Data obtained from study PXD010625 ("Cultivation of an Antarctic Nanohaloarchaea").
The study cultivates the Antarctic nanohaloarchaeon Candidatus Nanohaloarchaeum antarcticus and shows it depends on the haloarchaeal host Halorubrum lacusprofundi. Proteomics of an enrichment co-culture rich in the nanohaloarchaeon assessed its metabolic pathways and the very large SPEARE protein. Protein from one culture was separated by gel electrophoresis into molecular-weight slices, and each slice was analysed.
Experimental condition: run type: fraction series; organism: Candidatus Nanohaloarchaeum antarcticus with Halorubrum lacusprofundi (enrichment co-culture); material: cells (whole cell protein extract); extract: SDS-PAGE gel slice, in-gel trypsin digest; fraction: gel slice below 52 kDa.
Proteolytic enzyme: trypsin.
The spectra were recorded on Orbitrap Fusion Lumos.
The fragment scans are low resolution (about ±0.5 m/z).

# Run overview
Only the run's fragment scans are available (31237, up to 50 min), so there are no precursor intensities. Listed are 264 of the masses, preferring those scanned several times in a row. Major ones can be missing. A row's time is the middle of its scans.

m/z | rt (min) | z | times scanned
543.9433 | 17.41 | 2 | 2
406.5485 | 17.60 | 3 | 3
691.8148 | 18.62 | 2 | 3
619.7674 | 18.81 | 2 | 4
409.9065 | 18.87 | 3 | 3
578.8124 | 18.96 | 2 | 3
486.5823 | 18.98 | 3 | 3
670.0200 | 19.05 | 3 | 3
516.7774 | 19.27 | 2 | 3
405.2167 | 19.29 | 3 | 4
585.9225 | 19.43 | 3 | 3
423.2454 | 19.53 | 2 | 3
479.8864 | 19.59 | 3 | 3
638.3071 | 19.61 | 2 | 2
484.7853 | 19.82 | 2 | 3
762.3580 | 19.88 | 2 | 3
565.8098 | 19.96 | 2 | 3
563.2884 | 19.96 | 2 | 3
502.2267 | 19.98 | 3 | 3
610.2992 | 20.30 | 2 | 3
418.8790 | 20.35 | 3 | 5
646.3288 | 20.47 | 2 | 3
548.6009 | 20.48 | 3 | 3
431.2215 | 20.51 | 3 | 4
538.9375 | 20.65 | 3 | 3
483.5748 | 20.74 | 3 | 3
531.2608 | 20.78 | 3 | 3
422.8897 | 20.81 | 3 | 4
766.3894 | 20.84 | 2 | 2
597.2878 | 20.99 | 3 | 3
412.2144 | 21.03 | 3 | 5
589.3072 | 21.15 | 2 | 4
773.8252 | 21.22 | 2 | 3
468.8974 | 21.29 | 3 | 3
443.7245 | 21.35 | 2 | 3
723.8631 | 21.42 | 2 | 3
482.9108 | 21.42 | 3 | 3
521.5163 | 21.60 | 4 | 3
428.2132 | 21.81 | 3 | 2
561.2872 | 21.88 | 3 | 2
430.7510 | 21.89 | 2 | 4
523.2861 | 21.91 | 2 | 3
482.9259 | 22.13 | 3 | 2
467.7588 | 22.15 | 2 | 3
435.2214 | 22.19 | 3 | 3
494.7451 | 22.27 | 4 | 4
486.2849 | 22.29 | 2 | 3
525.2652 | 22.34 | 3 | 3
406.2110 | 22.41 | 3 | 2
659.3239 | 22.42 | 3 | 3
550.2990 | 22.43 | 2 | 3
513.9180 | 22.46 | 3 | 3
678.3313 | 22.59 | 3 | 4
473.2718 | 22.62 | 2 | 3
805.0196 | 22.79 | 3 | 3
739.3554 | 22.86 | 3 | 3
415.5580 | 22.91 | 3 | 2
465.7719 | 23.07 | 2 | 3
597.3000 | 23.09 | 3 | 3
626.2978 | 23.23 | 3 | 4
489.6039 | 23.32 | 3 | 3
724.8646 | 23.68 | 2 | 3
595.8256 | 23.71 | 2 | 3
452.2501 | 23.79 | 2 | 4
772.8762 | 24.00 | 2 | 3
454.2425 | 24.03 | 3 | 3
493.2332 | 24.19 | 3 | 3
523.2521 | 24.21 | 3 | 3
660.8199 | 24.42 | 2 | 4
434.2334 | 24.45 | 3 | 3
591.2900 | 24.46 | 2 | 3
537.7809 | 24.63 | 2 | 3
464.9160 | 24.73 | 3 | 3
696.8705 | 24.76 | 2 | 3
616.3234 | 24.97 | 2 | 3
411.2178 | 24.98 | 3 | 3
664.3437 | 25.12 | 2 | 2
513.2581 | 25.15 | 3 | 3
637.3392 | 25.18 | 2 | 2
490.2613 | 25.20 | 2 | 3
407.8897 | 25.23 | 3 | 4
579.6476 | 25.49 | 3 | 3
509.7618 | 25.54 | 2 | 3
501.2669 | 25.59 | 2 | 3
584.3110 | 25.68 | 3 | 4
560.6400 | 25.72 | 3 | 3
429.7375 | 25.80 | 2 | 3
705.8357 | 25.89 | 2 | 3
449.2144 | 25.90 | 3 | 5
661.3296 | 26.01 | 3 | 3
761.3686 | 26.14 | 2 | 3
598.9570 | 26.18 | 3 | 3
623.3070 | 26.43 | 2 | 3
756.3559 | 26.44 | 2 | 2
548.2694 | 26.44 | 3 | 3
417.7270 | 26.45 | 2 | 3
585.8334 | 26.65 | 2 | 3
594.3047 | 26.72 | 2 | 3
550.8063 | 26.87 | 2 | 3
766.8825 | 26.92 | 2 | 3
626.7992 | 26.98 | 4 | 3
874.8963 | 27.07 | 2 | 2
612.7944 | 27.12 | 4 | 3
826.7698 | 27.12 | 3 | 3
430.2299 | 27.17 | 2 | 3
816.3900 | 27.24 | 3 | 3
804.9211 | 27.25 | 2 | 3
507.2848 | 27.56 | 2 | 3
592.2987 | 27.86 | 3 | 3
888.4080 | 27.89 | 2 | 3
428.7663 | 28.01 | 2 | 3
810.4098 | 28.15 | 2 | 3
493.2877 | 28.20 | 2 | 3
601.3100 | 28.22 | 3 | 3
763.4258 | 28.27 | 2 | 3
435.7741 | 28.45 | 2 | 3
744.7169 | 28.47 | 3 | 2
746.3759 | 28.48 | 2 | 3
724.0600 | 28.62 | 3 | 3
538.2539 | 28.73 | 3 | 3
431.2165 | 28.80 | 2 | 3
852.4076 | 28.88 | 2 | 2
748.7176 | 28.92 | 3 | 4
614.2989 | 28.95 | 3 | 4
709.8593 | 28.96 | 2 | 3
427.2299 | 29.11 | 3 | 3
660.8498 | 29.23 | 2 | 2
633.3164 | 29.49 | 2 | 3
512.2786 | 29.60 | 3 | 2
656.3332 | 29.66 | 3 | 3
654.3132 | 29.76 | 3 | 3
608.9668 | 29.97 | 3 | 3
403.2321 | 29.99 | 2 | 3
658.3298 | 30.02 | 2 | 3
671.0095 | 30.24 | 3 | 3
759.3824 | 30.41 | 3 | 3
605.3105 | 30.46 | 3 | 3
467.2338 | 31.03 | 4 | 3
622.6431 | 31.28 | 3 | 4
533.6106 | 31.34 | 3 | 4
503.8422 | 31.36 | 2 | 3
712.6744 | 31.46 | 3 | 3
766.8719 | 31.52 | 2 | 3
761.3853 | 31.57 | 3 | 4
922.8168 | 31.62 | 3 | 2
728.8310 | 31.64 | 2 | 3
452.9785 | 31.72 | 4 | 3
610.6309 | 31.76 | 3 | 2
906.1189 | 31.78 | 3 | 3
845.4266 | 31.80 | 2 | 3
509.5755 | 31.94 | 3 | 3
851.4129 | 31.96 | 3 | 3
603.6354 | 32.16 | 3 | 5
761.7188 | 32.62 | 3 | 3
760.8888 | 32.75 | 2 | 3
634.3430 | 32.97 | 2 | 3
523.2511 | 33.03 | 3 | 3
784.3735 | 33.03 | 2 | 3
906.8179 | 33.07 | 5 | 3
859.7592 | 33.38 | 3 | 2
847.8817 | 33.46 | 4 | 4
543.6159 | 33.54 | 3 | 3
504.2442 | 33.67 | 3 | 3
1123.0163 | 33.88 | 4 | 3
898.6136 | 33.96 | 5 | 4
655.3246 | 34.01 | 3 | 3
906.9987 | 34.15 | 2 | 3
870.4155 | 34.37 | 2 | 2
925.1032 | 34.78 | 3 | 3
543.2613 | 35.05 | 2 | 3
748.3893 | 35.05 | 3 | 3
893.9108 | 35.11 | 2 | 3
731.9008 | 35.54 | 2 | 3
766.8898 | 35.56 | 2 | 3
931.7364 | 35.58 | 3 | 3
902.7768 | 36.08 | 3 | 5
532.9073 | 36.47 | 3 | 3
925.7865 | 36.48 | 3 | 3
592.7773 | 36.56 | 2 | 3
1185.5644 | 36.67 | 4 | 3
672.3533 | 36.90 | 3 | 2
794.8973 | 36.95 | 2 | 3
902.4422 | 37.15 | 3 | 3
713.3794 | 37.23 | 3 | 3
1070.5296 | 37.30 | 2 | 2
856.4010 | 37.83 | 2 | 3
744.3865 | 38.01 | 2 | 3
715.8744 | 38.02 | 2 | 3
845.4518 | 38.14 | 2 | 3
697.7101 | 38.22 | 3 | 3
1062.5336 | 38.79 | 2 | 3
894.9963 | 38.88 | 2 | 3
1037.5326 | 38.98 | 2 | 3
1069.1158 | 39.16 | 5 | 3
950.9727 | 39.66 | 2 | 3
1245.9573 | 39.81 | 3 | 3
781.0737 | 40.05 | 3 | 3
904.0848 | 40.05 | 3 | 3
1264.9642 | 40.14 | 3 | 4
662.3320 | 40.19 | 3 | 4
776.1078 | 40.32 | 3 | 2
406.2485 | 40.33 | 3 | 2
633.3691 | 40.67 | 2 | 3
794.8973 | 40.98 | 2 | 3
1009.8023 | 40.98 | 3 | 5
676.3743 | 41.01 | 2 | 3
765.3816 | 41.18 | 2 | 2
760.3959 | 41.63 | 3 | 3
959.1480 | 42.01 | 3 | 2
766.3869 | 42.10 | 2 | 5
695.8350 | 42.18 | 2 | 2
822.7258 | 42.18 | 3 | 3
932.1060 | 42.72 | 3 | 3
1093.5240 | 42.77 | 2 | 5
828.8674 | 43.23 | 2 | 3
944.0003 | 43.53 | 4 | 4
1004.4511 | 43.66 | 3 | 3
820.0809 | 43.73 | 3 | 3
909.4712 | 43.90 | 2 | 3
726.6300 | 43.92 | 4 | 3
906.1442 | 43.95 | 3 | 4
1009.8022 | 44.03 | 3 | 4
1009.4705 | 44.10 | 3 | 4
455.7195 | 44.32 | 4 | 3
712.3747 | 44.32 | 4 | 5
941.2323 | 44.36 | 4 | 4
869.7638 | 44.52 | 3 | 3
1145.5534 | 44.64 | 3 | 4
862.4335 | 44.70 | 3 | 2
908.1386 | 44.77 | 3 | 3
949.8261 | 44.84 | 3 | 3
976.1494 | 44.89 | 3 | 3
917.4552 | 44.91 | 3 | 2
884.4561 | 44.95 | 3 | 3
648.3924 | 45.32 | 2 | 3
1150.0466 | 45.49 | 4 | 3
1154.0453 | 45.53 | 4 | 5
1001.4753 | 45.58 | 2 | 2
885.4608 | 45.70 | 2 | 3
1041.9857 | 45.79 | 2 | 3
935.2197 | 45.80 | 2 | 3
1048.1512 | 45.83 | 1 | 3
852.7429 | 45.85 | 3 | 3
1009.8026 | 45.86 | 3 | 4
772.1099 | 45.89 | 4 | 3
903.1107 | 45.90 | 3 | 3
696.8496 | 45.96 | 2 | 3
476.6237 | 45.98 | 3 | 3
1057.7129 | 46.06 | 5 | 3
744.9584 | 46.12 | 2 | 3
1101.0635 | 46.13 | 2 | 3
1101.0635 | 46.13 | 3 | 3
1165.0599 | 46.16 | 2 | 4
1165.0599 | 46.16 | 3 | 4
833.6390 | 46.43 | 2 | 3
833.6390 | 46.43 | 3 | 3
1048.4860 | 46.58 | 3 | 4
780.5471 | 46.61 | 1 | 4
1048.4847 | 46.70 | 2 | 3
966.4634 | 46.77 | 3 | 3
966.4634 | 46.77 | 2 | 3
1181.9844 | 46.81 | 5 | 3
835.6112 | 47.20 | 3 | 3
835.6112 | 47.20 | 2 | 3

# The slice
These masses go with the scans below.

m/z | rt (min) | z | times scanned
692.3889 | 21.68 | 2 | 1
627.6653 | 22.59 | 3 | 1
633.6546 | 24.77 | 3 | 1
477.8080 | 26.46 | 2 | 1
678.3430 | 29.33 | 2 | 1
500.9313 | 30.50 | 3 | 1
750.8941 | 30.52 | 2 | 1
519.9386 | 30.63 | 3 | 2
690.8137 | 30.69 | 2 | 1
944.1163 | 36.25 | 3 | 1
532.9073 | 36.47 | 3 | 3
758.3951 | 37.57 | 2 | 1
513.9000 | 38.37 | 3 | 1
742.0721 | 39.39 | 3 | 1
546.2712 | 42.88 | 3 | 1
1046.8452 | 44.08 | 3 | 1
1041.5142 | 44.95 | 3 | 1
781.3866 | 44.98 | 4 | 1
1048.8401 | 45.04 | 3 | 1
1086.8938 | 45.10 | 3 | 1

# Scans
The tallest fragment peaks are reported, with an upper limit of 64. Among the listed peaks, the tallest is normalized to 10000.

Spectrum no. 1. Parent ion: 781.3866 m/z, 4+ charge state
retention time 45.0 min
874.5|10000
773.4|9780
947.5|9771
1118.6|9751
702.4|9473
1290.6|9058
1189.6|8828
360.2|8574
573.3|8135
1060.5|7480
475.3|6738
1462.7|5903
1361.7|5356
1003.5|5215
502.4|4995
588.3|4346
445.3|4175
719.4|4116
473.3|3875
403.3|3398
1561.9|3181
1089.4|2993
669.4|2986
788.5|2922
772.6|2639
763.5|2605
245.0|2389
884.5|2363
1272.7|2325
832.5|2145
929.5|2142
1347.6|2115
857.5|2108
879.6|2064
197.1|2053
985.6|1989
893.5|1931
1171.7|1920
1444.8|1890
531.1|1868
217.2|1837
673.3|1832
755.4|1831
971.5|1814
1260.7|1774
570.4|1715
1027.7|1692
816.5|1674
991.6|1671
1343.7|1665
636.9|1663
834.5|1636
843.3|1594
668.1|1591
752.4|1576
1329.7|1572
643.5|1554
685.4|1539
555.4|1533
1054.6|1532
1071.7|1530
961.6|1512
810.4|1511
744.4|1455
Peaks accounted for: 217.2 is a2, 245.0 is b2, 360.2 is b3, 403.3 is y3, 445.3 is a4, 473.3 is b4, 502.4 is y4, 555.4 is y5-H2O, 570.4 is b5, 573.3 is y5, 669.4 is b6, 685.4 is y6-NH3, 702.4 is y6, 755.4 is y7-H2O, 772.6 is b14-H2O(2+) or y15-H2O(2+), 773.4 is y7, 832.5 is b7, 857.5 is y8-NH3, 874.5 is y8, 879.6 is y17(2+), 929.5 is b8-H2O, 947.5 is b8, 985.6 is y9-H2O, 1003.5 is y9, 1060.5 is b20(2+) or b9, 1118.6 is y10, 1189.6 is y11, 1260.7 is b11-H2O, 1272.7 is y12-H2O, 1290.6 is y12, 1343.7 is y13-H2O, 1347.6 is b12-H2O, 1361.7 is y13, 1444.8 is b13-H2O or y14-H2O, 1462.7 is y14 or b13, 1561.9 is y15 or b14
Peptide: MLDIPVYDIMSSPVVTATADETAEAVVER - 0.99

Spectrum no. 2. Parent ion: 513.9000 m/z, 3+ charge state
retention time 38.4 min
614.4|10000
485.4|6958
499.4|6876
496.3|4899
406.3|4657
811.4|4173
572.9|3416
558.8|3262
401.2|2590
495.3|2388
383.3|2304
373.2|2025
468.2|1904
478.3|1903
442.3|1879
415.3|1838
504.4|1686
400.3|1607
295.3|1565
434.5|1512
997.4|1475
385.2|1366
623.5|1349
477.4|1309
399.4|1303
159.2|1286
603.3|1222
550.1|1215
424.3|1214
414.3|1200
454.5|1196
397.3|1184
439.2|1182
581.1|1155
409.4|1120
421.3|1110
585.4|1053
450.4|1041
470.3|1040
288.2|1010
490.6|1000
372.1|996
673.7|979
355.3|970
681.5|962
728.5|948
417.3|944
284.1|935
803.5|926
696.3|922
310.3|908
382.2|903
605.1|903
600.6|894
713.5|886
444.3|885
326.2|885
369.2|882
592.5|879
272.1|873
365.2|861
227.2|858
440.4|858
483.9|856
Peaks accounted for: 159.2 is immonium W, 295.3 is y2, 355.3 is b3-H2O, 373.2 is b3, 406.3 is b7(2+), 444.3 is b4, 499.4 is b8(2+), 572.9 is b9(2+), 581.1 is b5, 614.4 is b10-H2O(2+), 623.5 is b10(2+), 696.3 is b6, 811.4 is b7, 997.4 is b8
Peptide: RTDAHDDWFTYL - 0.99

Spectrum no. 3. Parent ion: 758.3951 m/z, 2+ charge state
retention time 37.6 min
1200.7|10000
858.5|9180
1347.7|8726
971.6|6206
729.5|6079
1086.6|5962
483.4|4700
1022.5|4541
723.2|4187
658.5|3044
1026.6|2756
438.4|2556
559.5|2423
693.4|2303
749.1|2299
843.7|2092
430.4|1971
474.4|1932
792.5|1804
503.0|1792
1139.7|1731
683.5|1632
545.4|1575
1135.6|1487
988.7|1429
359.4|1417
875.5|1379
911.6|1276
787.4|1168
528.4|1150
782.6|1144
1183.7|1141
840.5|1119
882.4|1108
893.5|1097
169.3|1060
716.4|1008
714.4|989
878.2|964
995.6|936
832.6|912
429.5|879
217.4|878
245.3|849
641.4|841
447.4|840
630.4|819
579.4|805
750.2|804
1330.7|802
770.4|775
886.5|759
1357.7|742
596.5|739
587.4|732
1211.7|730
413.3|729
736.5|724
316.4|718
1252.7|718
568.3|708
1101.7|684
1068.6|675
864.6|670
Peaks accounted for: 169.3 is b2, 316.4 is b3, 359.4 is y3, 430.4 is y4, 528.4 is b5-NH3, 545.4 is b5, 559.5 is y5, 630.4 is a6, 641.4 is b6-NH3, 658.5 is y6, 723.2 is y13(2+), 729.5 is y7, 770.4 is b7-NH3, 787.4 is b7, 840.5 is b8-H2O, 858.5 is y8 or b8, 971.6 is y9, 1086.6 is y10 or b10, 1139.7 is b11-H2O, 1183.7 is y11-NH3, 1200.7 is y11, 1252.7 is b12-H2O, 1330.7 is y12-NH3, 1347.7 is y12
Peptide: APFNDLEAVEAIAR - 0.99

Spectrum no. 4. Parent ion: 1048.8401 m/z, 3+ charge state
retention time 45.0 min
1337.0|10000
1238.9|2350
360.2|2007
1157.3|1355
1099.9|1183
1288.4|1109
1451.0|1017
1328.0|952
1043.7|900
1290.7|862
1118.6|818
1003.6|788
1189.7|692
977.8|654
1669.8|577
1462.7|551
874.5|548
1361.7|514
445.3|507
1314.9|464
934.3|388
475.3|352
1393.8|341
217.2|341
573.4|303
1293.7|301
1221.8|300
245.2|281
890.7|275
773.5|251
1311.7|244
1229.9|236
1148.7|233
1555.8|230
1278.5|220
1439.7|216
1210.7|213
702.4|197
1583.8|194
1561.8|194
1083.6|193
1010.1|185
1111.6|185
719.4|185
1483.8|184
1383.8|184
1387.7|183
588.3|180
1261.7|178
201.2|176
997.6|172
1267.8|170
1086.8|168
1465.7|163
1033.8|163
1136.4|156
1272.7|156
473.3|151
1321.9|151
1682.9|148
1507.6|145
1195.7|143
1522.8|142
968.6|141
Peaks accounted for: none made
Peptide: none found

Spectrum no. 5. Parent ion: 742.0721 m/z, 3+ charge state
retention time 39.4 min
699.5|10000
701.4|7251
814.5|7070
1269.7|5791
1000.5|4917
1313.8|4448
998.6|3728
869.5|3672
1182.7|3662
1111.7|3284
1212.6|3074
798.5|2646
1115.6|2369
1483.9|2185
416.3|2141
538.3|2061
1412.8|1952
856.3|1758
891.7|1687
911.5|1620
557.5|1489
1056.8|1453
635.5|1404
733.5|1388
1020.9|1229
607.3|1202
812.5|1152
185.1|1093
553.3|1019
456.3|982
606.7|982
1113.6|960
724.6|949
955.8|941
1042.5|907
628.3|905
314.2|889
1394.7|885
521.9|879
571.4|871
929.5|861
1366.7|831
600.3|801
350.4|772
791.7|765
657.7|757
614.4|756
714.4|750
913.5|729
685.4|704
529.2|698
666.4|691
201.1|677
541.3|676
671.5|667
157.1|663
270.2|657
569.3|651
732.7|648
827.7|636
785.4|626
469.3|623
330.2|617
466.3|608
Peaks accounted for: 157.1 is a2, 185.1 is b2, 314.2 is b3, 350.4 is y6(2+), 416.3 is y3, 456.3 is b10(2+), 521.9 is b11(2+), 553.3 is b6-H2O, 557.5 is b12(2+), 571.4 is b6 or y17(3+), 657.7 is y12(2+), 699.5 is y6, 733.5 is y14-H2O(2+), 798.5 is y7, 827.7 is y16(2+), 856.3 is y17(2+), 869.5 is y8, 891.7 is y18(2+), 911.5 is b10, 998.6 is y9, 1020.9 is y20(2+), 1042.5 is b11, 1111.7 is y10, 1113.6 is b12, 1182.7 is y11, 1313.8 is y12, 1412.8 is y13, 1483.9 is y14
Peptide: IAEEAGAVAVMALEAVPADIRK - 0.99

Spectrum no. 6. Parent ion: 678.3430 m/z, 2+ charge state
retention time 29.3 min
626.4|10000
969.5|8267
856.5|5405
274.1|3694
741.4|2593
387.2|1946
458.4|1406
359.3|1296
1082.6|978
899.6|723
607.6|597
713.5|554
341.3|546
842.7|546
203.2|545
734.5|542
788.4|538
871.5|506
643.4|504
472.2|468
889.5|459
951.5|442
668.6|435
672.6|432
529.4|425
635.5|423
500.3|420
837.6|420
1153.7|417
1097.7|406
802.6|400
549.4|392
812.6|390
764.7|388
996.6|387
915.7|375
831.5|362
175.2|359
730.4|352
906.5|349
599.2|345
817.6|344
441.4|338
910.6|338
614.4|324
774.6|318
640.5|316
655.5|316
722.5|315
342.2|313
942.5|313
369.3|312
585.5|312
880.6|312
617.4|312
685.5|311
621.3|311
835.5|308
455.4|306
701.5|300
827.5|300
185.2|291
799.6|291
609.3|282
Peaks accounted for: 203.2 is b2, 274.1 is b3 or y2, 359.3 is a4, 369.3 is b4-H2O, 387.2 is b4, 441.4 is y4-NH3, 458.4 is y4, 500.3 is b5, 529.4 is y5, 626.4 is y6, 730.4 is b7, 741.4 is y7, 827.5 is b8, 856.5 is y8, 951.5 is y9-H2O, 969.5 is y9, 1082.6 is y10, 1153.7 is y11
Peptide: SDAILDDPAPSVR - 0.95

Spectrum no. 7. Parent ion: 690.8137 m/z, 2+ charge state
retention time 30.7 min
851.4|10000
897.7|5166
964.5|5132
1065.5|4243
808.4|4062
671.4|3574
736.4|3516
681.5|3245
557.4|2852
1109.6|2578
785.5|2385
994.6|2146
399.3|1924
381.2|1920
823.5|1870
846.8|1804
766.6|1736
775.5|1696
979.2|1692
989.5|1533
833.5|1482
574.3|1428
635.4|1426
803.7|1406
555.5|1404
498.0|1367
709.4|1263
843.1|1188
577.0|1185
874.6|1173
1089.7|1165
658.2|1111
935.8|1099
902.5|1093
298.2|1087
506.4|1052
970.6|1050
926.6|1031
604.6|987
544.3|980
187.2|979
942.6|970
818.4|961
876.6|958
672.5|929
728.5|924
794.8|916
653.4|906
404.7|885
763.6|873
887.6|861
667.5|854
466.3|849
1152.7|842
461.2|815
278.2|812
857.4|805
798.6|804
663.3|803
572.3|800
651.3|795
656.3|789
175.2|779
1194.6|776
Peaks accounted for: 187.2 is b2, 278.2 is y2, 298.2 is b3-H2O, 399.3 is b4-H2O, 506.4 is y4, 635.4 is y5, 681.5 is parent-H2O(2+), 736.4 is y6, 851.4 is y7, 857.4 is b8-H2O, 964.5 is y8, 1065.5 is y9, 1194.6 is y10
Peptide: EGETLDTEDLMK - 0.99

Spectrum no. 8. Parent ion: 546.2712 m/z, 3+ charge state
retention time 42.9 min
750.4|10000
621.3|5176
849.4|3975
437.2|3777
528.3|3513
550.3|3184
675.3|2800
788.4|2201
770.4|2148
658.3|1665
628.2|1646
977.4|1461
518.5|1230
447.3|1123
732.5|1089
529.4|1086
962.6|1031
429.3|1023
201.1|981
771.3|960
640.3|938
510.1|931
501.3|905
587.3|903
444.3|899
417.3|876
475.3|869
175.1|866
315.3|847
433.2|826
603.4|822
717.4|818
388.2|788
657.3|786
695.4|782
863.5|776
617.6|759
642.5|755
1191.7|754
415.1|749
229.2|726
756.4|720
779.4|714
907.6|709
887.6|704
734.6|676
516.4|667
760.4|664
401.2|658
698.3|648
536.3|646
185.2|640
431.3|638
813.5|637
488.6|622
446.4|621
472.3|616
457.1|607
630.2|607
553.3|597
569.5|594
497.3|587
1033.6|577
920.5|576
Peaks accounted for: 175.1 is y1, 201.1 is b2, 315.3 is b3, 437.2 is y3, 444.3 is b9(2+), 550.3 is y4, 587.3 is y11-H2O(2+) or b6-NH3, 603.4 is y5-H2O, 621.3 is y5, 657.3 is b7-H2O, 658.3 is b7-NH3, 675.3 is b7, 750.4 is y6, 770.4 is b8-H2O, 771.3 is b8-H2O M+1, 788.4 is b8, 849.4 is y7, 962.6 is y8, 1033.6 is y9, 1191.7 is y11
Peptide: AENMSAALVEALFDR - 0.99

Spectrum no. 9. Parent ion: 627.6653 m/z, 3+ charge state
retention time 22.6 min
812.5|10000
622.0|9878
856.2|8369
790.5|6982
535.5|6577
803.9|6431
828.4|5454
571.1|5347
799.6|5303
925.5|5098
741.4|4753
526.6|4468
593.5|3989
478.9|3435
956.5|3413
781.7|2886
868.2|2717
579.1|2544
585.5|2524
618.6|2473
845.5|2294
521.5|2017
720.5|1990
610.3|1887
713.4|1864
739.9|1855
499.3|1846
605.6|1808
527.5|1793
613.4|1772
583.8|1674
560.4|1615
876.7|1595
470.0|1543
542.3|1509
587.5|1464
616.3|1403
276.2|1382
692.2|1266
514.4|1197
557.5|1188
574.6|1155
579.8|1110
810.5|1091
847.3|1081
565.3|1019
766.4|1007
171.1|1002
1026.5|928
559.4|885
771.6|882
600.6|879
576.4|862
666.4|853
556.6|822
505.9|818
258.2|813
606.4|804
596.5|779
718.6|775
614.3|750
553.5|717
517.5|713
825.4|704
Peaks accounted for: 171.1 is b2, 258.2 is y2-NH3, 478.9 is b8(2+), 499.3 is y4, 535.5 is b9(2+), 571.1 is b10(2+) or y14(3+), 610.3 is y5-H2O, 618.6 is b11-H2O(2+), 622.0 is parent-H2O(3+), 692.2 is b12(2+), 713.4 is b6 or y12(2+), 741.4 is y6, 803.9 is b14(2+), 810.5 is b7-H2O, 812.5 is y7, 828.4 is b7, 856.2 is y14(2+), 868.2 is b15(2+), 925.5 is y8, 956.5 is b8
Peptide: IGREEQDKLALESHQK - 0.99

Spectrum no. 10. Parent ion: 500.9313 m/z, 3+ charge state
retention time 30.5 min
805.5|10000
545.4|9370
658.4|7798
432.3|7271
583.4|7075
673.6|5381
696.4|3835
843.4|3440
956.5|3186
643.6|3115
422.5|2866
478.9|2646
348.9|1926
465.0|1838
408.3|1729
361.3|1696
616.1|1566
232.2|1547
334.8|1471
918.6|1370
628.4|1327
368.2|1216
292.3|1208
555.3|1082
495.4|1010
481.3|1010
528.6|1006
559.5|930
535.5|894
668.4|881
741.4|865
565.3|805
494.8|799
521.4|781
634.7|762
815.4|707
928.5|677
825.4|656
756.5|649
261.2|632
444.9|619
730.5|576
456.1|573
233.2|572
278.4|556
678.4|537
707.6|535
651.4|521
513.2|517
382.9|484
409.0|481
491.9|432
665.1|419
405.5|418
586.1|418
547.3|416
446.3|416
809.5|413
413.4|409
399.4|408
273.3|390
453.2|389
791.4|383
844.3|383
Peaks accounted for: 232.2 is y2, 273.3 is y5(2+), 292.3 is b5(2+), 348.9 is b6(2+), 361.3 is y3, 422.5 is b7(2+), 432.3 is y4, 446.3 is b4, 478.9 is b8(2+), 528.6 is y9(2+), 535.5 is b9(2+), 545.4 is y5, 565.3 is b5-H2O, 583.4 is b5, 586.1 is y10(2+), 643.6 is y11(2+), 658.4 is y6, 678.4 is b6-H2O, 696.4 is b6, 707.6 is y12(2+), 805.5 is y7, 825.4 is b7-H2O, 843.4 is b7, 844.3 is b7 M+1, 918.6 is y8, 956.5 is b8
Peptide: SKDDHLFLLAEGR - 0.99

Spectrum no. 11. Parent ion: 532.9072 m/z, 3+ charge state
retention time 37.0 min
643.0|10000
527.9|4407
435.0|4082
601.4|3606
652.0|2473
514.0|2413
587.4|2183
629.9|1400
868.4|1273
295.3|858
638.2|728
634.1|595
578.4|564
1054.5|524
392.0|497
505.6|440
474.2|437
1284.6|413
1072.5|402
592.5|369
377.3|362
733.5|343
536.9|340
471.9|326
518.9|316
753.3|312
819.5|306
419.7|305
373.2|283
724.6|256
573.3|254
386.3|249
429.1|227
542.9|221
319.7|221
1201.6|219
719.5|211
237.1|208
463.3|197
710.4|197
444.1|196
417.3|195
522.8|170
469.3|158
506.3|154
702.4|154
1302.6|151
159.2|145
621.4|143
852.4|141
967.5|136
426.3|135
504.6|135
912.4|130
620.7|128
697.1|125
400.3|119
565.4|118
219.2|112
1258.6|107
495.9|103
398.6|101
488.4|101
Against scan 2, this peptide measures about 57.02 Da heavier. The peaks in common include scan 2's b3 and y2. Shifted by that mass, divided by the ion's charge: scan 2's b5 to 638.2, b6 to 753.3, b7 to 868.4, b7(2+) to 435.0, b8 to 1054.5.
Peaks accounted for: 295.3 is y2, 319.7 is b5(2+), 373.2 is b3, 377.3 is b6(2+), 435.0 is b7(2+), 518.9 is b8-H2O(2+), 527.9 is b8(2+), 592.5 is b9-H2O(2+), 601.4 is b9(2+), 638.2 is b5, 643.0 is b10-H2O(2+), 652.0 is b10(2+), 724.6 is b11-H2O(2+), 733.5 is b11(2+), 753.3 is b6, 868.4 is b7, 1054.5 is b8, 1201.6 is b9, 1284.6 is b10-H2O, 1302.6 is b10
Peptide: RTDAH(cam)DDWFTYL - 0.85

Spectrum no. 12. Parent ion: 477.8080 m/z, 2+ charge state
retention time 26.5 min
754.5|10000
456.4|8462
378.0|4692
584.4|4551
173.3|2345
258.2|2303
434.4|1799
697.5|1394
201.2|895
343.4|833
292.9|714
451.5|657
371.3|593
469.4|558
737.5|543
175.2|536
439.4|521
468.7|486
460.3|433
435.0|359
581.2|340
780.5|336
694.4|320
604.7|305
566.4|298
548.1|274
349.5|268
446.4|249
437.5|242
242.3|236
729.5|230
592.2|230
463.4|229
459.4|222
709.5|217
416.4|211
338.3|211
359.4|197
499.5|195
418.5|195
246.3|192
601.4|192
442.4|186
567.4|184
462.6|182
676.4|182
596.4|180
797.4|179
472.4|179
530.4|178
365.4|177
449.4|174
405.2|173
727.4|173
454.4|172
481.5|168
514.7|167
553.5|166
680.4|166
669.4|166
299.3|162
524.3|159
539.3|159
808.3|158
Peaks accounted for: 173.3 is a2, 175.2 is y1, 201.2 is b2, 292.9 is y5(2+), 343.4 is a4, 371.3 is b4, 378.0 is y7(2+), 434.4 is y8(2+), 584.4 is y5, 709.5 is b7, 737.5 is y7-NH3, 754.5 is y7, 780.5 is b8
Peptide: SLAVPLKAR - 0.99

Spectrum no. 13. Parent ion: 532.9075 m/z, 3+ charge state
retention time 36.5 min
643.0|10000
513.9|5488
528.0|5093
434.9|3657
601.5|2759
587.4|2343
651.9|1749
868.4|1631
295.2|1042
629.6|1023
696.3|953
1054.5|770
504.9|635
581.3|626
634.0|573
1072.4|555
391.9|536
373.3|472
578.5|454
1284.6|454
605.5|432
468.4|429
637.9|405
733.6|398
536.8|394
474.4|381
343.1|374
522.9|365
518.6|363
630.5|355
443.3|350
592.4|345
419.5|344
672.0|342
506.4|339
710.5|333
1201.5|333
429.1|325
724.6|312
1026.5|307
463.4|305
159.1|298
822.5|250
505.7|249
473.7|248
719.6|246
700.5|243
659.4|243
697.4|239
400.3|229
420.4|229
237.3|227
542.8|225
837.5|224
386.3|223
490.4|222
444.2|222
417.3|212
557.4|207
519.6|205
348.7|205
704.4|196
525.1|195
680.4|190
The same precursor as scan 11. A modification may sit on another residue here, which would move the fragments between the two sites. Recurring here: scan 11's b7, b7(2+), b8, b8(2+), b9, b9(2+), b10(2+) and y2.
Peaks accounted for: 159.1 is immonium W, 295.2 is y2, 348.7 is b6(2+), 373.3 is b3, 434.9 is b7(2+), 528.0 is b8(2+), 581.3 is b5, 601.5 is b9(2+), 643.0 is b10-H2O(2+), 651.9 is b10(2+), 696.3 is b6, 697.4 is b6 M+1, 868.4 is b7, 1054.5 is b8, 1201.5 is b9, 1284.6 is b10-H2O
Peptide: RTDAHDD(cam)WFTYL - 0.85

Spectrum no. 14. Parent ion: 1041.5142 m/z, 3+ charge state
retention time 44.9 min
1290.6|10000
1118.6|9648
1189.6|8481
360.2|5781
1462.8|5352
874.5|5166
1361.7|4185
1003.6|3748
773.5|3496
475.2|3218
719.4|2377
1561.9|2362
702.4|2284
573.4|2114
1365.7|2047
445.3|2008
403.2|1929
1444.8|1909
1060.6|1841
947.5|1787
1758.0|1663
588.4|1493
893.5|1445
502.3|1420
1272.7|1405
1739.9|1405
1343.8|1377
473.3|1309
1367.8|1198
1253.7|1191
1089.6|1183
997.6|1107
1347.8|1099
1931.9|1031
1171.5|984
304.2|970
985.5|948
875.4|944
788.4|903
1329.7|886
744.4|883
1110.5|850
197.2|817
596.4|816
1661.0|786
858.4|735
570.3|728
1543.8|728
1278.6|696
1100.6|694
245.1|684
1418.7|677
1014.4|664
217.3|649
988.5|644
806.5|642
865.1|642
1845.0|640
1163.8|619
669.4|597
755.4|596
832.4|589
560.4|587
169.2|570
Same neutral mass as scan 1, at another charge and at about the same time. Shared peaks include scan 1's y6, y7, y8, y9, y10, y11, y12 and y13.
Peaks accounted for: 217.3 is a2, 245.1 is b2, 304.2 is y2, 360.2 is b3, 403.2 is y3, 445.3 is a4, 473.3 is b4, 502.3 is y4, 570.3 is b5, 573.4 is y5, 596.4 is b10(2+), 669.4 is b6, 702.4 is y6, 755.4 is y7-H2O, 773.5 is y7, 832.4 is b7, 874.5 is y8, 875.4 is y8 M+1, 947.5 is b8, 985.5 is y9-H2O, 1003.6 is y9, 1060.6 is b9, 1100.6 is y10-H2O, 1118.6 is y10, 1171.5 is y11-H2O, 1189.6 is y11, 1272.7 is y12-H2O, 1278.6 is b11, 1290.6 is y12, 1343.8 is y13-H2O, 1347.8 is b12-H2O, 1361.7 is y13, 1365.7 is b12, 1444.8 is b13-H2O or y14-H2O, 1462.8 is y14 or b13, 1561.9 is y15 or b14, 1739.9 is y17-H2O, 1758.0 is y17, 1845.0 is y18, 1931.9 is y19
Peptide: MLDIPVYDIMSSPVVTATADETAEAVVER - 0.99

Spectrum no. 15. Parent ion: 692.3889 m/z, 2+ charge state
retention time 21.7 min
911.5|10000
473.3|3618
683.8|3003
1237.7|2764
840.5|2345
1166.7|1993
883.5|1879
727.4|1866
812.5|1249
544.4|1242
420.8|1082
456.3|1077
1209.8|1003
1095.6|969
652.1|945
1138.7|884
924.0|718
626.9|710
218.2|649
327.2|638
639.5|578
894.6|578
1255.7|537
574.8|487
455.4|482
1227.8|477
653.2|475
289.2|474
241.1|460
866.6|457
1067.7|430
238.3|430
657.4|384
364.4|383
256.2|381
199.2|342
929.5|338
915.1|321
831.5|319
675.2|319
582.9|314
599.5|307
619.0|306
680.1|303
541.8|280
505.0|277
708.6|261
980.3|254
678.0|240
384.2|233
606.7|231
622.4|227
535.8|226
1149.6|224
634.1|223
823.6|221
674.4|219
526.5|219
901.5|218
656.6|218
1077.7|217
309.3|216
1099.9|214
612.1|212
Peaks accounted for: 218.2 is y2, 289.2 is y3, 384.2 is b3, 420.8 is b8(2+), 473.3 is y5, 544.4 is y6, 599.5 is b6, 639.5 is y7-H2O, 657.4 is y7, 683.8 is parent-H2O(2+), 727.4 is b7, 812.5 is a8, 840.5 is b8, 883.5 is a9, 894.6 is b9-NH3, 911.5 is b9, 929.5 is y10, 1077.7 is b11-H2O, 1095.6 is b11, 1138.7 is a12, 1149.6 is b12-NH3, 1166.7 is b12, 1209.8 is y13-H2O or a13, 1227.8 is y13, 1237.7 is b13
Peptide: RQVASGQIAPSAAK - 0.99

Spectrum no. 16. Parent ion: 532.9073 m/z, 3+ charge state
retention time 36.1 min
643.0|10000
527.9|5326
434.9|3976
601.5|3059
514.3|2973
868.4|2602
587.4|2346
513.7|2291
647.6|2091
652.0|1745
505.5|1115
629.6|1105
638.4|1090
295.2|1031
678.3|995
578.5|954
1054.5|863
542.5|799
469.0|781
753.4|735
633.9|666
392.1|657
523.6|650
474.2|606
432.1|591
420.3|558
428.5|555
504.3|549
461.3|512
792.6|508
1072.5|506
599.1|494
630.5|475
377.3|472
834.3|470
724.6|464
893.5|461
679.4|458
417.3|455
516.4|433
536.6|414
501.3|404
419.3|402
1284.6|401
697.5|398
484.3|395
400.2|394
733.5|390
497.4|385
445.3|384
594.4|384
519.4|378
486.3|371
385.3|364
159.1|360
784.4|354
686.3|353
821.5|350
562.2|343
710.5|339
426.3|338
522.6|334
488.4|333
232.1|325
Peaks accounted for: 159.1 is immonium W, 295.2 is y2, 377.3 is b6(2+), 434.9 is b7(2+), 484.3 is b4-NH3, 501.3 is b4, 527.9 is b8(2+), 601.5 is b9(2+), 638.4 is b5, 643.0 is b10-H2O(2+), 652.0 is b10(2+), 733.5 is b11(2+), 753.4 is b6, 868.4 is b7, 1054.5 is b8, 1284.6 is b10-H2O
Peptide: (cam)-RTDAHDDWFTYL - 0.45; RTD(cam)AHDDWFTYL - 0.20; RTDAH(cam)DDWFTYL - 0.05
Localization is not certain.

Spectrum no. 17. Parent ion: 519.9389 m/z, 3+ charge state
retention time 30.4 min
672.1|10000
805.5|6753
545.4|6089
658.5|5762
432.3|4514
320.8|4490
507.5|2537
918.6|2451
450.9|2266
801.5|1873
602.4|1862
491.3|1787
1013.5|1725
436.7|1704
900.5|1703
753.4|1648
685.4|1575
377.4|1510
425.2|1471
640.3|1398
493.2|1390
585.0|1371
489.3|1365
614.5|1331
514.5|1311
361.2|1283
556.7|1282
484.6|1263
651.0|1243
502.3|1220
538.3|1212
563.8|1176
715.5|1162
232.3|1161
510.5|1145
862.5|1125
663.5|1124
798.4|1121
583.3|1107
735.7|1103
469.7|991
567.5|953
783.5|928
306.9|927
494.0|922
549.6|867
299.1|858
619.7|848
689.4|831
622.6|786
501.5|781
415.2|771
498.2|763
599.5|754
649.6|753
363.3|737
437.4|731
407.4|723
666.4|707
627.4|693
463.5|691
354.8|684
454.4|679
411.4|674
Relative to scan 10, this peptide measures about 57.02 Da heavier. Recurring here: scan 10's y2, y3, y4, y5, y6, y7 and y8. Moved by the same mass, divided by the ion's charge: that scan's b5 to 640.3, b5(2+) to 320.8, b6 to 753.4, b6(2+) to 377.4, b7 to 900.5.
Peaks accounted for: 232.3 is y2, 320.8 is b5(2+), 361.2 is y3, 377.4 is b6(2+), 415.2 is y4-NH3, 432.3 is y4, 450.9 is b7(2+) or y8-H2O(2+), 498.2 is b8-H2O(2+), 507.5 is b8(2+), 545.4 is y5, 563.8 is b9(2+), 599.5 is b10(2+), 614.5 is y10(2+), 640.3 is b5, 658.5 is y6, 672.1 is y11(2+), 753.4 is b6, 805.5 is y7, 900.5 is b7, 918.6 is y8, 1013.5 is b8
Peptide: SKDDH(cam)LFLLAEGR - 0.70

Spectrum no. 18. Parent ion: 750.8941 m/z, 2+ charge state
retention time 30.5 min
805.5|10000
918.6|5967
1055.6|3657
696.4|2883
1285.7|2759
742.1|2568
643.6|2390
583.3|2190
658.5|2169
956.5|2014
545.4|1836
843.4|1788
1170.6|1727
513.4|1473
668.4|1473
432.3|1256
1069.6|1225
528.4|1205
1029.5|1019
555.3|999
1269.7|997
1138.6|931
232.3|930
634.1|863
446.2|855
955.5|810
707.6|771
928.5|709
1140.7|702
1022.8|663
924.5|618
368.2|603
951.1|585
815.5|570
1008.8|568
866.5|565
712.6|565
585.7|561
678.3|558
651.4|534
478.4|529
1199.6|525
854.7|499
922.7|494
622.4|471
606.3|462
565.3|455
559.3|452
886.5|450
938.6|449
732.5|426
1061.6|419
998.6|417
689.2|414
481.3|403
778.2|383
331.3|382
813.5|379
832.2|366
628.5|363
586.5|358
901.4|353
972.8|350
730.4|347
Same neutral mass as scan 10, at another charge and at about the same time. The peaks in common include scan 10's y2, y4, y5, y6, y7, y8, y11(2+) and y12(2+).
Peaks accounted for: 232.3 is y2, 331.3 is b3, 432.3 is y4, 446.2 is b4, 528.4 is y9(2+) or y5-NH3, 545.4 is y5, 555.3 is a5, 565.3 is b5-H2O, 583.3 is b5, 643.6 is y11(2+), 658.5 is y6, 668.4 is a6, 678.3 is b6-H2O, 696.4 is b6, 707.6 is y12(2+), 742.1 is parent-H2O(2+), 805.5 is y7, 815.5 is a7, 843.4 is b7, 918.6 is y8, 928.5 is a8, 938.6 is b8-H2O, 956.5 is b8, 1055.6 is y9, 1069.6 is b9, 1140.7 is b10, 1170.6 is y10, 1269.7 is b11, 1285.7 is y11
Peptide: SKDDHLFLLAEGR - 0.99

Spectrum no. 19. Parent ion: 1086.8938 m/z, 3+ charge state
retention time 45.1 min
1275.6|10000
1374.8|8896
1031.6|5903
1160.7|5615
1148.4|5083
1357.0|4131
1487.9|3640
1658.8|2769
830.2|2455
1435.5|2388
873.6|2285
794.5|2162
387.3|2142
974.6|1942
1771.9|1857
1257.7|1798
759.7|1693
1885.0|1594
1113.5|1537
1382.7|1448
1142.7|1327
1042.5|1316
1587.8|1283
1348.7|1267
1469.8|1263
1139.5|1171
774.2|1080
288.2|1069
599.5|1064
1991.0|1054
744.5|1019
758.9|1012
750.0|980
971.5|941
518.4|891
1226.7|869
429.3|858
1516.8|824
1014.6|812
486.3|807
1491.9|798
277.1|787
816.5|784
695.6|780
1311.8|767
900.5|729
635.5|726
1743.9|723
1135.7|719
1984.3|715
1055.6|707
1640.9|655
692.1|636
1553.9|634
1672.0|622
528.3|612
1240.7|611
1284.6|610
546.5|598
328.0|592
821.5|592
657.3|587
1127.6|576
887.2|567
Peaks accounted for: 277.1 is b2, 288.2 is y2, 387.3 is y3, 429.3 is b4-H2O, 486.3 is y4, 518.4 is a5, 528.3 is b5-H2O, 546.5 is b5, 599.5 is y5, 744.5 is y13(2+) or b7-H2O, 750.0 is b14-H2O(2+), 758.9 is b14(2+), 759.7 is y6, 794.5 is b15(2+), 830.2 is b16(2+), 873.6 is y7, 974.6 is y8, 1014.6 is y9-NH3, 1031.6 is y9, 1142.7 is y10-H2O, 1148.4 is y21(2+), 1160.7 is y10, 1257.7 is y11-H2O, 1275.6 is y11, 1357.0 is y25(2+), 1374.8 is y12, 1435.5 is y27(2+), 1469.8 is y13-H2O, 1487.9 is y13, 1491.9 is y28(2+), 1516.8 is b14, 1587.8 is b15, 1640.9 is b16-H2O, 1658.8 is b16, 1672.0 is y15, 1743.9 is a17, 1771.9 is b17, 1885.0 is b18
Peptide: EFLGVSESDPLRDAAALLVDEGTNC(cam)LVVLR - 0.99

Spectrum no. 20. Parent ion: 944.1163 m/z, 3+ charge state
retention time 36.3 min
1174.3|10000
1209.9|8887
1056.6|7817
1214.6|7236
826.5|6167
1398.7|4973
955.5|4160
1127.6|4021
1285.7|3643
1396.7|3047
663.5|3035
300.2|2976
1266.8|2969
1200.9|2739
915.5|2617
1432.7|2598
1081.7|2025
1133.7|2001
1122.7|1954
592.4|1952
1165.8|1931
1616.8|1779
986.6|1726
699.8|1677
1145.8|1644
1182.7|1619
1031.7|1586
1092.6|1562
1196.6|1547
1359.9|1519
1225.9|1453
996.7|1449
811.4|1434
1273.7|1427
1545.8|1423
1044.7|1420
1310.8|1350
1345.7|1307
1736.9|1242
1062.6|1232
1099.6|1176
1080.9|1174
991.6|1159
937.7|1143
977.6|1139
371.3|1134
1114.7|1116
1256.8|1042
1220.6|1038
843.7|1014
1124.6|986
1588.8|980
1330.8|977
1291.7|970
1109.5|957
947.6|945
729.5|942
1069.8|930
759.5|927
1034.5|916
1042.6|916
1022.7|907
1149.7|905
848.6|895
Peaks accounted for: 300.2 is b3, 592.4 is y5, 663.5 is y6, 699.8 is b14(2+), 826.5 is y7, 843.7 is b17-H2O(2+), 955.5 is y8, 996.7 is b10, 1022.7 is y19-H2O(2+), 1031.7 is y19(2+), 1056.6 is y9, 1109.5 is y10-H2O, 1127.6 is y10, 1145.8 is y21(2+), 1174.3 is y22(2+), 1182.7 is b12, 1196.6 is y11-H2O, 1209.9 is y23(2+), 1214.6 is y11, 1285.7 is y12, 1330.8 is y25(2+), 1398.7 is b14, 1432.7 is y13, 1545.8 is b15, 1616.8 is b16
Peptide: LGELAGEVARGETDFASATEYAC(cam)SAVR - 0.99

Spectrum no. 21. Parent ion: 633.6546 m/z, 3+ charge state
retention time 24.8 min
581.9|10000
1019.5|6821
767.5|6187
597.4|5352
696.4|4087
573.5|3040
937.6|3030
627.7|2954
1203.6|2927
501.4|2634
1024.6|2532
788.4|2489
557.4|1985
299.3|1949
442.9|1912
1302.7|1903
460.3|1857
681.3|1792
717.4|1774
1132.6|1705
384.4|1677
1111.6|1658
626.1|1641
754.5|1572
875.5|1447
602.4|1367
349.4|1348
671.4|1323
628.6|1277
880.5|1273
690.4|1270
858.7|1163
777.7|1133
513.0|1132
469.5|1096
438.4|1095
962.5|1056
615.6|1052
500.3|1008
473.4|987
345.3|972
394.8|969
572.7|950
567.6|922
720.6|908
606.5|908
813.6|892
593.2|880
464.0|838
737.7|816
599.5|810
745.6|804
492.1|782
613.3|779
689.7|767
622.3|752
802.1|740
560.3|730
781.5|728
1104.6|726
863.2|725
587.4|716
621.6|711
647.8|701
Peaks accounted for: 299.3 is y5(2+), 345.3 is y3, 384.4 is y7(2+), 394.8 is b7(2+), 438.4 is b8(2+), 460.3 is y4, 469.5 is y9(2+), 513.0 is y10(2+), 557.4 is b5, 581.9 is y17(3+), 597.4 is y5, 602.4 is b12(2+), 627.7 is parent-H2O(3+), 696.4 is y6, 717.4 is b6, 720.6 is b14(2+), 767.5 is y7, 788.4 is b7, 813.6 is b16(2+), 875.5 is b8, 880.5 is y8, 937.6 is y9, 962.5 is b9, 1019.5 is b10, 1024.6 is y10, 1104.6 is a11, 1111.6 is y11, 1132.6 is b11, 1203.6 is b12, 1302.7 is b13
Peptide: RIESAC(cam)ASSGLAVHDAVR - 0.99

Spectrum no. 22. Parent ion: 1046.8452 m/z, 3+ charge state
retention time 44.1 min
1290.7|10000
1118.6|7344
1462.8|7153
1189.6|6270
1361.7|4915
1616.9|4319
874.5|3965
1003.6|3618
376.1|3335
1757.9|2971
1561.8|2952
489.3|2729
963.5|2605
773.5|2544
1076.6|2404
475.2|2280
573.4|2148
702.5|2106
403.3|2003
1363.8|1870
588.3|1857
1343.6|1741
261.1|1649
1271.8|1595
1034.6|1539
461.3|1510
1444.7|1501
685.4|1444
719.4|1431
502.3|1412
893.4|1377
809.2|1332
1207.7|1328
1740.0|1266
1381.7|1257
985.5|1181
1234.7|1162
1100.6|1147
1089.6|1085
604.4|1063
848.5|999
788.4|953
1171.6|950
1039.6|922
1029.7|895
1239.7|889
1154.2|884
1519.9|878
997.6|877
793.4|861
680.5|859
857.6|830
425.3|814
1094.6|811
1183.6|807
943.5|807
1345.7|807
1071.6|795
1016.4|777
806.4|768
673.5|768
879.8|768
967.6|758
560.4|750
Against scan 14, the neutral mass is about 15.99 Da heavier. Shared peaks include that scan's y7, y8, y9, y10, y11, y12, y13 and y17. Moved by the same mass: scan 14's b2 to 261.1, b3 to 376.1, b4 to 489.3, b6 to 685.4, b7 to 848.5.
Peaks accounted for: 261.1 is b2, 376.1 is b3, 403.3 is y3, 489.3 is b4, 502.3 is y4, 573.4 is y5, 604.4 is b10(2+), 685.4 is b6, 702.5 is y6, 773.5 is y7, 848.5 is b7, 857.6 is y8-NH3, 874.5 is y8, 879.8 is y17(2+), 963.5 is b8, 985.5 is y9-H2O, 1003.6 is y9, 1076.6 is b9, 1100.6 is y10-H2O, 1118.6 is y10, 1171.6 is y11-H2O, 1183.6 is b22(2+), 1189.6 is y11, 1207.7 is b10, 1290.7 is y12, 1343.6 is y13-H2O, 1361.7 is y13, 1363.8 is b12-H2O, 1381.7 is b12, 1444.7 is y14-H2O, 1462.8 is y14, 1561.8 is y15, 1757.9 is y17
Peptide: M(ox)LDIPVYDIMSSPVVTATADETAEAVVER - 0.99

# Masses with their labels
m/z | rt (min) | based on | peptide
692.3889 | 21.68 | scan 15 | RQVASGQIAPSAAK
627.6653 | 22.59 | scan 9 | IGREEQDKLALESHQK
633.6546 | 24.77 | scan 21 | RIESAC(cam)ASSGLAVHDAVR
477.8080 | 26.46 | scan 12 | SLAVPLKAR
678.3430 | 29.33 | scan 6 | SDAILDDPAPSVR
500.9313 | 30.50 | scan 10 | SKDDHLFLLAEGR
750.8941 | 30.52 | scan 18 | SKDDHLFLLAEGR
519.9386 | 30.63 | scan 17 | SKDDH(cam)LFLLAEGR (uncertain)
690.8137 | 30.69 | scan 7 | EGETLDTEDLMK
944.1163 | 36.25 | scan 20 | LGELAGEVARGETDFASATEYAC(cam)SAVR
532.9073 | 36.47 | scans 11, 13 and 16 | RTDAHDD(cam)WFTYL
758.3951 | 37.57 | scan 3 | APFNDLEAVEAIAR
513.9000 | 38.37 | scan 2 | RTDAHDDWFTYL
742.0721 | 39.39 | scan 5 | IAEEAGAVAVMALEAVPADIRK
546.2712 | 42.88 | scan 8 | AENMSAALVEALFDR
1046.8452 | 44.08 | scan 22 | M(ox)LDIPVYDIMSSPVVTATADETAEAVVER
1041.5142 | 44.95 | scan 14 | MLDIPVYDIMSSPVVTATADETAEAVVER
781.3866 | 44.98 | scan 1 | MLDIPVYDIMSSPVVTATADETAEAVVER
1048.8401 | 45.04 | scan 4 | not assigned
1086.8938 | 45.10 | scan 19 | EFLGVSESDPLRDAAALLVDEGTNC(cam)LVVLR